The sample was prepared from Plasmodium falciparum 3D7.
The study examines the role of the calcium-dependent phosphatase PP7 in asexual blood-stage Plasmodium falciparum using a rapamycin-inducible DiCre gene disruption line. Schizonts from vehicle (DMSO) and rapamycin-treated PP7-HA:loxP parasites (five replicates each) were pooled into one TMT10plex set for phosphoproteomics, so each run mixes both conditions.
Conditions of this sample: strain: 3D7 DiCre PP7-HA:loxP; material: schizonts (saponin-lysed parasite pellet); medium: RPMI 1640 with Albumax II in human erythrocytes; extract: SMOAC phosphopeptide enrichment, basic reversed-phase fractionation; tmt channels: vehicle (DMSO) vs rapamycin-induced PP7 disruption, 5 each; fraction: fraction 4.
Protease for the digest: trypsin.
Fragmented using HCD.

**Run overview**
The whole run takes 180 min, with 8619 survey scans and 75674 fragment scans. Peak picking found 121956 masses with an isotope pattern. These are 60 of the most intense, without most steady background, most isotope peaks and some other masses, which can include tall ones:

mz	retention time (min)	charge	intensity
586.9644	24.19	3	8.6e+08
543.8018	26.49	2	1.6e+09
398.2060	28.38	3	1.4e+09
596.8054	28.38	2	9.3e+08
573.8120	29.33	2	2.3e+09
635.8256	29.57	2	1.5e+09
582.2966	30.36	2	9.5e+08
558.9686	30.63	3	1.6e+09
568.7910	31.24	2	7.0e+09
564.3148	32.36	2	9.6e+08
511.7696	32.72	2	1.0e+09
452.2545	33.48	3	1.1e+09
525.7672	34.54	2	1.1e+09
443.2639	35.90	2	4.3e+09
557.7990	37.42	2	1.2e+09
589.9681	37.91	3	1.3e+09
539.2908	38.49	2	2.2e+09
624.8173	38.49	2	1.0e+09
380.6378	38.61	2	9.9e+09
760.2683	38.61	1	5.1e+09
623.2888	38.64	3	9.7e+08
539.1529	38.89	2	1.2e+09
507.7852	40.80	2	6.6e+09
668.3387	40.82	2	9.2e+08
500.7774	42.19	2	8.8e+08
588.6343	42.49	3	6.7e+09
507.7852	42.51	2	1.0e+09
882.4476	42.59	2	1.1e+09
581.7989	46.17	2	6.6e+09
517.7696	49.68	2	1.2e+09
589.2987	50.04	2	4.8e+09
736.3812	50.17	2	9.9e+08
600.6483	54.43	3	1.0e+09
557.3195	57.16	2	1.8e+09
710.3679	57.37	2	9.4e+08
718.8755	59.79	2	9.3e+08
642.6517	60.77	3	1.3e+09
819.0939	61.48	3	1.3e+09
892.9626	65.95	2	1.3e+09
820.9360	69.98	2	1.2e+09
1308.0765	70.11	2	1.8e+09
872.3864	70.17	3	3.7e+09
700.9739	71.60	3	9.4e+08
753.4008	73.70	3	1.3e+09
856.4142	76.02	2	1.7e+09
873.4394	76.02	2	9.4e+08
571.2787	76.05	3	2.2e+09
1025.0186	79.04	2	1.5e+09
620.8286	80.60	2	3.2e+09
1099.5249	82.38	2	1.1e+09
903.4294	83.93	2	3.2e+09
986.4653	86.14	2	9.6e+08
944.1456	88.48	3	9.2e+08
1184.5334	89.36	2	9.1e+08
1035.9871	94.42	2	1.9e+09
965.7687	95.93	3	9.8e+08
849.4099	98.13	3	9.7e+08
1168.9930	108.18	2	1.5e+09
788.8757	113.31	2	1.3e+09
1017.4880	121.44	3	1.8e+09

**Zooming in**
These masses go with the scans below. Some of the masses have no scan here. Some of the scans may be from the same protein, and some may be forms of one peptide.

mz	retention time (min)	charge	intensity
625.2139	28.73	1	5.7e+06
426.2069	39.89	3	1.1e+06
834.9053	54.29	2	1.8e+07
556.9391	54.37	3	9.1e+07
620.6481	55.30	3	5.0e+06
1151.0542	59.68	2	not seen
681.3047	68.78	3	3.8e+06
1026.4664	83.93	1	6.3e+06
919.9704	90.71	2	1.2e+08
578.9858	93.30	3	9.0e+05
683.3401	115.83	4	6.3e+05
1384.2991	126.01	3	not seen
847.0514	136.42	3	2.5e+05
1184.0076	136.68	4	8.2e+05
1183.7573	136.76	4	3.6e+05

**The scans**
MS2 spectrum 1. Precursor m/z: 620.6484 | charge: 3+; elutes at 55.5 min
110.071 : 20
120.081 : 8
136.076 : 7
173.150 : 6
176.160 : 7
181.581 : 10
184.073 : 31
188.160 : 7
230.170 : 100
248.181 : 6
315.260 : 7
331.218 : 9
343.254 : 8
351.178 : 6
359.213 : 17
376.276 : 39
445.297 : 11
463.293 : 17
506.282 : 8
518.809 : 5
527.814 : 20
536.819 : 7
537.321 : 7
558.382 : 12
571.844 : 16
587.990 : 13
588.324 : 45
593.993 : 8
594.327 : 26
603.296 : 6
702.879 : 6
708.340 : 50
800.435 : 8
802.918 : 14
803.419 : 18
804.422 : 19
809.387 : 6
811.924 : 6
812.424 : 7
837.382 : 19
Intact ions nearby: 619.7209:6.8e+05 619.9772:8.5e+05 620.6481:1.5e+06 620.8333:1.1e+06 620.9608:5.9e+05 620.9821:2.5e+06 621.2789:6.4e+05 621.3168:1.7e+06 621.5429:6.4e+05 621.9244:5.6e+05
Fragment matches: 376.276 is y1 +K[TMT6plex], 359.213 is b1 +[TMT6plex]-E, 506.282 is b2 +F, 708.340 is b4 +SD, 837.382 is b5 +E, 445.297 is y2-H3PO4, 558.382 is y3-H3PO4, 463.293 is y6-H3PO4²⁺, 527.814 is y7-H3PO4²⁺, 331.218 is a1, 809.387 is a5, 587.990 is precursor-H3PO4³⁺, 120.081 is imm(F), 230.170 is cleaved tag
Top hit: [TMT6plex]-EFSDEPNRLS[Phospho]K[TMT6plex] (prob. 99%)
Source protein: Merozoite organizing protein (PF3D7_0917000, Q8I2Y3)

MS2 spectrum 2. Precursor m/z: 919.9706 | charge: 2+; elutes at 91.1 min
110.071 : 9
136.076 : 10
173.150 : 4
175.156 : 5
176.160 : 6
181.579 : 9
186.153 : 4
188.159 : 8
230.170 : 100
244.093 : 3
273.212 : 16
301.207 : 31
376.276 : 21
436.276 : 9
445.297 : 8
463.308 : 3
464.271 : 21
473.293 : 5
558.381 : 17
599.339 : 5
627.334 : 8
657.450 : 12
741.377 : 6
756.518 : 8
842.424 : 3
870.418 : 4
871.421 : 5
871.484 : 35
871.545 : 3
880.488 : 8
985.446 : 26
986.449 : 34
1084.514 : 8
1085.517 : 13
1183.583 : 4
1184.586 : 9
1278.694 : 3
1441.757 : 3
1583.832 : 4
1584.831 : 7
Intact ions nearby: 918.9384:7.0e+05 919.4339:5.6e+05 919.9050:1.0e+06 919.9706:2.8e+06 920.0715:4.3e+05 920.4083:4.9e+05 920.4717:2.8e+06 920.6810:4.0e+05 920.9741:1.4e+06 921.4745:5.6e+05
Fragment matches: 376.276 is y1 +K[TMT6plex], 301.207 is b1 +[TMT6plex]-A, 464.271 is b2 +Y, 627.334 is b3 +Y, 741.377 is b4 +N, 870.418 is b5 +E, 985.446 is b6 +D, 1084.514 is b7 +V, 1183.583 is b8 +V, 445.297 is y2-H3PO4, 558.381 is y3-H3PO4, 657.450 is y4-H3PO4, 756.518 is y5-H3PO4, 871.545 is y6-H3PO4, 273.212 is a1, 436.276 is a2, 599.339 is a3, 842.424 is a5, 244.093 is NE internal, 136.076 is imm(Y), 230.170 is cleaved tag
Top hit: [TMT6plex]-AYYNEDVVLS[Phospho]K[TMT6plex] (prob. 99%)
Source protein: Vacuolar iron transporter (VIT, Q8I5I0)

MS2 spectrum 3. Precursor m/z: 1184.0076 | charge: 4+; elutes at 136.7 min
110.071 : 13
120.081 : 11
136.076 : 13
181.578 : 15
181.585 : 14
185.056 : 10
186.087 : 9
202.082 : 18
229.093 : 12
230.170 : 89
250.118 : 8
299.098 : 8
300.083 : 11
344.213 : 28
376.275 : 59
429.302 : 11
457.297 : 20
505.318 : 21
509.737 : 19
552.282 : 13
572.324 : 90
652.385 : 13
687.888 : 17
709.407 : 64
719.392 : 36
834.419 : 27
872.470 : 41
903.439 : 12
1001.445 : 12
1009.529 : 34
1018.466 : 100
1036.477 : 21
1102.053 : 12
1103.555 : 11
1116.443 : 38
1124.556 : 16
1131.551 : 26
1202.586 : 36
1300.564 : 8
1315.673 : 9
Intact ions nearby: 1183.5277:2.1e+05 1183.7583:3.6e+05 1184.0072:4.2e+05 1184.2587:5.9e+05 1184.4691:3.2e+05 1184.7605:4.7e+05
Fragment matches: 376.275 is y1 +K[TMT6plex], 505.318 is y2 +E, 652.385 is y3 +F, 709.407 is y4 +G, 872.470 is y5 +Y, 1009.529 is y6 +H, 1124.556 is y7 +D, 344.213 is b1 +[TMT6plex]-N, 457.297 is b2 +L, 572.324 is b3 +D, 719.392 is b4 +F, 834.419 is b5 +D, 1116.443 is b7 +S[Phospho]D, 1300.564 is b9 +IA, 1001.445 is y15-NH3²⁺, 903.439 is b6-H3PO4, 1018.466 is b7-H3PO4, 1131.551 is b8-H3PO4, 1202.586 is b9-H3PO4, 1315.673 is b10-H3PO4, 429.302 is a2, 186.087 is NA internal, 202.082 is SN internal, 229.093 is NN internal, 110.071 is imm(H), 120.081 is imm(F), 136.076 is imm(Y), 230.170 is cleaved tag
Top hit: [TMT6plex]-NLDFDS[Phospho]DIAIS[Phospho]NANNESNNYLTANSDNEYDHYGFEK[TMT6plex] at M+1 (prob. 20%) / [TMT6plex]-NLDFDS[Phospho]DIAISNANNESNNYLTANS[Phospho]DNEYDHYGFEK[TMT6plex] at M+1 (prob. 20%) / [TMT6plex]-NLDFDS[Phospho]DIAISNANNES[Phospho]NNYLTANSDNEYDHYGFEK[TMT6plex] at M+1 (prob. 15%) / [TMT6plex]-NLDFDS[Phospho]DIAISNANNESNNY[Phospho]LTANSDNEYDHYGFEK[TMT6plex] at M+1 (prob. 10%) / none of these (prob. 35%)
Source protein: GTPase-activating protein, putative (PF3D7_1114200, Q8IIL9), if the peptide is right

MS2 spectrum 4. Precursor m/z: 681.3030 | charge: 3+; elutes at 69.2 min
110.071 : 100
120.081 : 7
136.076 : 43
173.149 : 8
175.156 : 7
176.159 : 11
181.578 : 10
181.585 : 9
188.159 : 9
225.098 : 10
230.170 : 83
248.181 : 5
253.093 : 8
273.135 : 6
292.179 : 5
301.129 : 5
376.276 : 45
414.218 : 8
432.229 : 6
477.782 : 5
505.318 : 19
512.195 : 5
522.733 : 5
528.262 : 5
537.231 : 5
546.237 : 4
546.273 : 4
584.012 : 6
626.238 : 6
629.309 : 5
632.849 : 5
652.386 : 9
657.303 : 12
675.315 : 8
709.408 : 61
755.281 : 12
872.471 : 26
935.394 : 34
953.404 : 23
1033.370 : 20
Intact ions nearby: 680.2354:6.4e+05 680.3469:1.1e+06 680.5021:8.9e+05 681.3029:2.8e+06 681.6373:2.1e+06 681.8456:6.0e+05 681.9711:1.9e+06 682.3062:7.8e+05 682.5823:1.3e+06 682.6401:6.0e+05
Fragment matches: 376.276 is y1 +K[TMT6plex], 505.318 is y2 +E, 652.386 is y3 +F, 709.408 is y4 +G, 872.471 is y5 +Y, 512.195 is b2 +[TMT6plex]-S[Phospho]D, 626.238 is b3 +N, 755.281 is b4 +E, 1033.370 is b6 +YD, 414.218 is b2-H3PO4, 528.262 is b3-H3PO4, 657.303 is b4-H3PO4, 935.394 is b6-H3PO4, 225.098 is DH-CO internal, 253.093 is DH internal, 273.135 is HY-CO internal, 301.129 is HY internal, 110.071 is imm(H), 120.081 is imm(F), 136.076 is imm(Y), 230.170 is cleaved tag
Top hit: [TMT6plex]-S[Phospho]DNEYDHYGFEK[TMT6plex] (prob. 99%)
Source protein: GTPase-activating protein, putative (PF3D7_1114200, Q8IIL9)

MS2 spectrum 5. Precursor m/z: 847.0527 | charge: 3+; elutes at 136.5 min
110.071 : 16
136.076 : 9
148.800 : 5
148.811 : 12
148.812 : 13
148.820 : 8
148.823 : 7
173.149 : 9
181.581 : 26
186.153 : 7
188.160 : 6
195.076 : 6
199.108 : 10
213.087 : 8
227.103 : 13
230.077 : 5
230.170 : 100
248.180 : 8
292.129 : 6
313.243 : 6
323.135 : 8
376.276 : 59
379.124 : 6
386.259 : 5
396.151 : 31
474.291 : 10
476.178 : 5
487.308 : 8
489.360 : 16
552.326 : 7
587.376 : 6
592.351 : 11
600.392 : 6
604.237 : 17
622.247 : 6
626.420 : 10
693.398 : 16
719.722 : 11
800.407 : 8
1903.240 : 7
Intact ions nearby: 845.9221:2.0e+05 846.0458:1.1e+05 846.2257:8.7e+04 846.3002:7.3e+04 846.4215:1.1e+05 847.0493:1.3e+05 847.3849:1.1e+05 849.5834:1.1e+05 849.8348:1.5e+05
Fragment matches: -
Top hit: unidentified

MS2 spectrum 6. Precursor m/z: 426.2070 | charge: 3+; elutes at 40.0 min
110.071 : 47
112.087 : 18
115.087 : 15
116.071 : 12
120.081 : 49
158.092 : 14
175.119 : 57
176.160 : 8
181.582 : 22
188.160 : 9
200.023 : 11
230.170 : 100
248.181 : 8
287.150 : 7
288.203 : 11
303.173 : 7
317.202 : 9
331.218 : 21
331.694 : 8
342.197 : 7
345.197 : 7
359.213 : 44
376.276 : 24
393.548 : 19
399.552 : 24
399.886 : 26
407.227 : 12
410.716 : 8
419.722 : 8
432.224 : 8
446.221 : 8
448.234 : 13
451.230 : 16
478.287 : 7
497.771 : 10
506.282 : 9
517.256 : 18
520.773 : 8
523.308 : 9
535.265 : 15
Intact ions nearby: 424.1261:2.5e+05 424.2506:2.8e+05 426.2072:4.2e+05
Fragment matches: -
Top hit: unassigned

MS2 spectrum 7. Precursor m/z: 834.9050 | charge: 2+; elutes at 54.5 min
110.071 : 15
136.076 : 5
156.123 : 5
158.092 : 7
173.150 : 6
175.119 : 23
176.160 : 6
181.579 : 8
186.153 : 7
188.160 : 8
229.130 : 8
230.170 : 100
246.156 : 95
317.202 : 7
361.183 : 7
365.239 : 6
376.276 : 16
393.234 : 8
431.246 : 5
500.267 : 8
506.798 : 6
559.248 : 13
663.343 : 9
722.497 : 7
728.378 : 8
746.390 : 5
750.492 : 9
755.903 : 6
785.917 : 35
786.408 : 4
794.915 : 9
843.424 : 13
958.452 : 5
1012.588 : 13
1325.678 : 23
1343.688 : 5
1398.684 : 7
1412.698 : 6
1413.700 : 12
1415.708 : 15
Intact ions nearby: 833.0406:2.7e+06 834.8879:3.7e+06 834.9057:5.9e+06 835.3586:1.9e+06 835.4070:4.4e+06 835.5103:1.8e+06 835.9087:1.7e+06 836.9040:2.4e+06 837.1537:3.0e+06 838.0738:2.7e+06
Fragment matches: 175.119 is y1 +R, 246.156 is y2 +A, 361.183 is y3 +D, 393.234 is b1 +[TMT6plex]-Y, 750.492 is b2 +K[TMT6plex], 1012.588 is b4 +FD, 506.798 is b4²⁺, 158.092 is y1-NH3, 229.130 is y2-NH3, 559.248 is y5-H3PO4, 1325.678 is b7-H3PO4, 663.343 is b7-H3PO4²⁺, 365.239 is a1, 722.497 is a2, 785.917 is precursor-H3PO4²⁺, 136.076 is imm(Y), 230.170 is cleaved tag
Top hit: [TMT6plex]-YK[TMT6plex]FDS[Phospho]EDAR (prob. 99%)
Source protein: Vacuolar iron transporter (VIT, Q8I5I0)

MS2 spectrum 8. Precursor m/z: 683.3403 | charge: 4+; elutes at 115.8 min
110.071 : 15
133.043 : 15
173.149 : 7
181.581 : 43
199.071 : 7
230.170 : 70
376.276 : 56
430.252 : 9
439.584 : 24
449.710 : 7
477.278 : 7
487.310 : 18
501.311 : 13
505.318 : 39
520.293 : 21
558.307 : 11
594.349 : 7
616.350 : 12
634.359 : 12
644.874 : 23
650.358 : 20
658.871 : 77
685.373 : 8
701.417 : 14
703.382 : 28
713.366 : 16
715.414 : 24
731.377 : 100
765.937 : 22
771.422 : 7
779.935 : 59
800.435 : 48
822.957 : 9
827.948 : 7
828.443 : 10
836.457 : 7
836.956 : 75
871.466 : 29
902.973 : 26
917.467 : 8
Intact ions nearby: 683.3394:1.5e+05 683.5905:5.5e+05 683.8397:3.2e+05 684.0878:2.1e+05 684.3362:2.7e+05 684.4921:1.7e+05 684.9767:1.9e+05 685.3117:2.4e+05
Fragment matches: 376.276 is y1 +K[TMT6plex], 505.318 is y2 +E, 634.359 is y3 +E, 449.710 is y5²⁺ +PS[Phospho], 501.311 is b4²⁺, 594.349 is b5²⁺ +W, 658.871 is b6²⁺ +E, 439.584 is b6³⁺, 715.414 is b7²⁺ +I, 477.278 is b7³⁺, 779.935 is b8²⁺ +E, 520.293 is b8³⁺, 836.956 is b9²⁺ +N, 558.307 is b9³⁺, 487.310 is y2-H2O, 616.350 is y3-H2O, 703.382 is y4-H3PO4, 800.435 is y5-H3PO4, 650.358 is b6-NH3²⁺, 771.422 is b8-NH3²⁺, 827.948 is b9-H2O²⁺, 828.443 is b9-NH3²⁺, 133.043 is imm(C(cam)), 230.170 is cleaved tag
Top hit: [TMT6plex]-K[TMT6plex]REEWEIENC[Carbamidomethyl]PS[Phospho]EEK[TMT6plex] (prob. 99%)
Source protein: Vacuolar iron transporter (VIT, Q8I5I0)

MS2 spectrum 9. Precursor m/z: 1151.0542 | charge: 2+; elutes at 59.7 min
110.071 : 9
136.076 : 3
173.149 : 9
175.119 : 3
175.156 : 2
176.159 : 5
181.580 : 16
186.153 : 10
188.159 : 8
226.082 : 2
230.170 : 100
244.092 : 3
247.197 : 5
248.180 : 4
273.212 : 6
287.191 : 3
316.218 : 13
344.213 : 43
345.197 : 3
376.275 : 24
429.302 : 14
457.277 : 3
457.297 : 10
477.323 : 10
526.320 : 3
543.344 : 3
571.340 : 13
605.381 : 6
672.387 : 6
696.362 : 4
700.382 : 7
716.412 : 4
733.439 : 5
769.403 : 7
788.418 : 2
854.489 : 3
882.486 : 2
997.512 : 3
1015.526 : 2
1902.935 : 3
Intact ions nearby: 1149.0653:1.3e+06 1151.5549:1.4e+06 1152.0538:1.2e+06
Fragment matches: 376.275 is y1 +K[TMT6plex], 477.323 is y2 +T, 605.381 is y3 +Q, 733.439 is y4 +Q, 344.213 is b1 +[TMT6plex]-N, 457.297 is b2 +L, 571.340 is b3 +N, 700.382 is b4 +E, 1015.526 is b7 +SID, 716.412 is y4-NH3, 769.403 is b5-H2O, 882.486 is b6-H2O, 997.512 is b7-H2O, 316.218 is a1, 429.302 is a2, 543.344 is a3, 672.387 is a4, 226.082 is NE-H2O internal, 244.092 is NE internal, 230.170 is cleaved tag
Top hit: [TMT6plex]-NLNESIDET[Phospho]NEQQTK[TMT6plex] (prob. 65%) / [TMT6plex]-NLNES[Phospho]IDETNEQQTK[TMT6plex] (prob. 35%)
Source protein: Merozoite organizing protein (PF3D7_0917000, Q8I2Y3)

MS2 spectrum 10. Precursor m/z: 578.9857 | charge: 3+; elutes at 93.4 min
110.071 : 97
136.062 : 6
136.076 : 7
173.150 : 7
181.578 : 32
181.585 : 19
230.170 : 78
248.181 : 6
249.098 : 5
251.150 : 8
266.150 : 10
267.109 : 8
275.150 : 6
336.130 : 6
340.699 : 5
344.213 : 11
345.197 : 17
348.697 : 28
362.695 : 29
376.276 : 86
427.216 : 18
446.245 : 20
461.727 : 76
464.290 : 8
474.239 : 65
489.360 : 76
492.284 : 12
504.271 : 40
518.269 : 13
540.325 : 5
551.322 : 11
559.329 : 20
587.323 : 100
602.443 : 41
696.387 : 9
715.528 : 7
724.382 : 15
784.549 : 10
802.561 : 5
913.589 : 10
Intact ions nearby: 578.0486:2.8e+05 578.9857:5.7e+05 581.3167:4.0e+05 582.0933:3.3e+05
Fragment matches: 376.276 is y1 +K[TMT6plex], 489.360 is y2 +I, 602.443 is y3 +L, 715.528 is y4 +L, 345.197 is b1 +[TMT6plex]-D, 474.239 is b2 +E, 587.323 is b3 +L, 724.382 is b4 +H, 362.695 is b4²⁺, 427.216 is b5²⁺ +E, 784.549 is y5-H3PO4, 913.589 is y6-H3PO4, 461.727 is b6-H3PO4²⁺, 518.269 is b7-H3PO4²⁺, 446.245 is a2, 559.329 is a3, 696.387 is a4, 249.098 is HE-H2O internal, 251.150 is LH internal, 267.109 is HE internal, 110.071 is imm(H), 230.170 is cleaved tag
Top hit: [TMT6plex]-DELHES[Phospho]LLIK[TMT6plex] (prob. 99%)
Source protein: Pre-mRNA-splicing factor CLF1, putative (PF3D7_0403700, Q8I1Z2)

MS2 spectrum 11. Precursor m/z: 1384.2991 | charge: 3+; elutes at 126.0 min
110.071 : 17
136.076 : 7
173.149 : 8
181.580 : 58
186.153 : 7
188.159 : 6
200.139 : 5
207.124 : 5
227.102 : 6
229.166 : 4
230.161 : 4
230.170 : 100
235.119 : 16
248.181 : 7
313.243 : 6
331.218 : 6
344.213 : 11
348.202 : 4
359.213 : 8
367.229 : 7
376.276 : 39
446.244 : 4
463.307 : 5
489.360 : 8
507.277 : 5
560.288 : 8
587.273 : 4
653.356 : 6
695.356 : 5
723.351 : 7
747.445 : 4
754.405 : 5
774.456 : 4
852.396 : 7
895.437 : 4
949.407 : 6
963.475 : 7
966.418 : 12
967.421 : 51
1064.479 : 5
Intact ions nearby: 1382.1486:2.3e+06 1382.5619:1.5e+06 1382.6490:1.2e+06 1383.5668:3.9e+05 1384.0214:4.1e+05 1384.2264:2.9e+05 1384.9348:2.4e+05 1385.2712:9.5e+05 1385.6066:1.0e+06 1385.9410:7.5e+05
Fragment matches: -
Top hit: no reliable match

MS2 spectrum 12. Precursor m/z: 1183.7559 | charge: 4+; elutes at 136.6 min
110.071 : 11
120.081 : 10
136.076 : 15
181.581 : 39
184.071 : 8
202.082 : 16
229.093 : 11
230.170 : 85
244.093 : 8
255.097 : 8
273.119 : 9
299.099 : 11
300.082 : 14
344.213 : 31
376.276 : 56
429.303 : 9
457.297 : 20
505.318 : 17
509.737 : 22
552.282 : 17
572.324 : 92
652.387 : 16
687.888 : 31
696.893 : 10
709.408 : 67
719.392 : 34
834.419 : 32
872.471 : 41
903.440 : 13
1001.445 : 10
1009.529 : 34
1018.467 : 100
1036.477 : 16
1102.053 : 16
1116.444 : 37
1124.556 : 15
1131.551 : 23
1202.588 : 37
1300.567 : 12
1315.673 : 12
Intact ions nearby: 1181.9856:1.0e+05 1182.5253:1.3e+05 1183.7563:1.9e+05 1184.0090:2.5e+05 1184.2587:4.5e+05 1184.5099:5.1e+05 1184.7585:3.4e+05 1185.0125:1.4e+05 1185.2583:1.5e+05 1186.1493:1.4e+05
Fragment matches: 376.276 is y1 +K[TMT6plex], 505.318 is y2 +E, 652.387 is y3 +F, 709.408 is y4 +G, 872.471 is y5 +Y, 1009.529 is y6 +H, 1124.556 is y7 +D, 344.213 is b1 +[TMT6plex]-N, 457.297 is b2 +L, 572.324 is b3 +D, 719.392 is b4 +F, 834.419 is b5 +D, 1116.444 is b7 +S[Phospho]D, 1300.567 is b9 +IA, 1001.445 is y15-NH3²⁺, 903.440 is b6-H3PO4, 1018.467 is b7-H3PO4, 1131.551 is b8-H3PO4, 1202.588 is b9-H3PO4, 1315.673 is b10-H3PO4, 429.303 is a2, 184.071 is SN-H2O internal, 202.082 is SN internal, 229.093 is NN internal, 244.093 is NE internal, 273.119 is ANS internal, 110.071 is imm(H), 120.081 is imm(F), 136.076 is imm(Y), 230.170 is cleaved tag
Top hit: [TMT6plex]-NLDFDS[Phospho]DIAIS[Phospho]NANNESNNYLTANSDNEYDHYGFEK[TMT6plex] (prob. 20%) / [TMT6plex]-NLDFDS[Phospho]DIAISNANNESNNYLTANS[Phospho]DNEYDHYGFEK[TMT6plex] (prob. 20%) / [TMT6plex]-NLDFDS[Phospho]DIAISNANNES[Phospho]NNYLTANSDNEYDHYGFEK[TMT6plex] (prob. 15%) / [TMT6plex]-NLDFDS[Phospho]DIAISNANNESNNY[Phospho]LTANSDNEYDHYGFEK[TMT6plex] (prob. 10%) / none of these (prob. 35%)
Source protein: GTPase-activating protein, putative (PF3D7_1114200, Q8IIL9), if the peptide is right

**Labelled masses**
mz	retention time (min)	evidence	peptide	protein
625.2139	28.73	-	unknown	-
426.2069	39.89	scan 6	unknown	-
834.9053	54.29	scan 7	[TMT6plex]-YK[TMT6plex]FDS[Phospho]EDAR	VIT
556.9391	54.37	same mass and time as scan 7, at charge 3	[TMT6plex]-YK[TMT6plex]FDS[Phospho]EDAR	VIT
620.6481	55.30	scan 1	[TMT6plex]-EFSDEPNRLS[Phospho]K[TMT6plex]	Merozoite organizing protein (Q8I2Y3)
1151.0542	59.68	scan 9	[TMT6plex]-NLNESIDET[Phospho]NEQQTK[TMT6plex] (site uncertain)	Merozoite organizing protein (Q8I2Y3)
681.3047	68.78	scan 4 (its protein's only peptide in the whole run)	[TMT6plex]-S[Phospho]DNEYDHYGFEK[TMT6plex]	GTPase-activating protein, putative (Q8IIL9) (rests on one peptide)
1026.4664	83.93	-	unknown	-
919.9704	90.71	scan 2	[TMT6plex]-AYYNEDVVLS[Phospho]K[TMT6plex]	VIT
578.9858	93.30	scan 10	[TMT6plex]-DELHES[Phospho]LLIK[TMT6plex]	Pre-mRNA-splicing factor CLF1, putative (Q8I1Z2)
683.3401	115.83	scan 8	[TMT6plex]-K[TMT6plex]REEWEIENC[Carbamidomethyl]PS[Phospho]EEK[TMT6plex]	VIT
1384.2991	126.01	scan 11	unknown	-
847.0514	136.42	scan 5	unknown	-
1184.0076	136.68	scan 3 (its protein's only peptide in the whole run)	[TMT6plex]-NLDFDS[Phospho]DIAIS[Phospho]NANNESNNYLTANSDNEYDHYGFEK[TMT6plex] at M+1 (only a guess)	GTPase-activating protein, putative (Q8IIL9), if the peptide is right (rests on one peptide)
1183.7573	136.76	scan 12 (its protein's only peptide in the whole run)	[TMT6plex]-NLDFDS[Phospho]DIAIS[Phospho]NANNESNNYLTANSDNEYDHYGFEK[TMT6plex] (only a guess)	GTPase-activating protein, putative (Q8IIL9), if the peptide is right (rests on one peptide)

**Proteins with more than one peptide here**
- Scans 1 and 9: 2 peptides of Merozoite organizing protein (PF3D7_0917000, Q8I2Y3). These scans cover residues 741-751 and 1366-1380 of its 1826 residues.
- Scans 2, 7 and 8: 3 peptides of Vacuolar iron transporter (VIT, Q8I5I0). These scans cover residues 12-22, 111-125 and 136-144 of its 273 residues.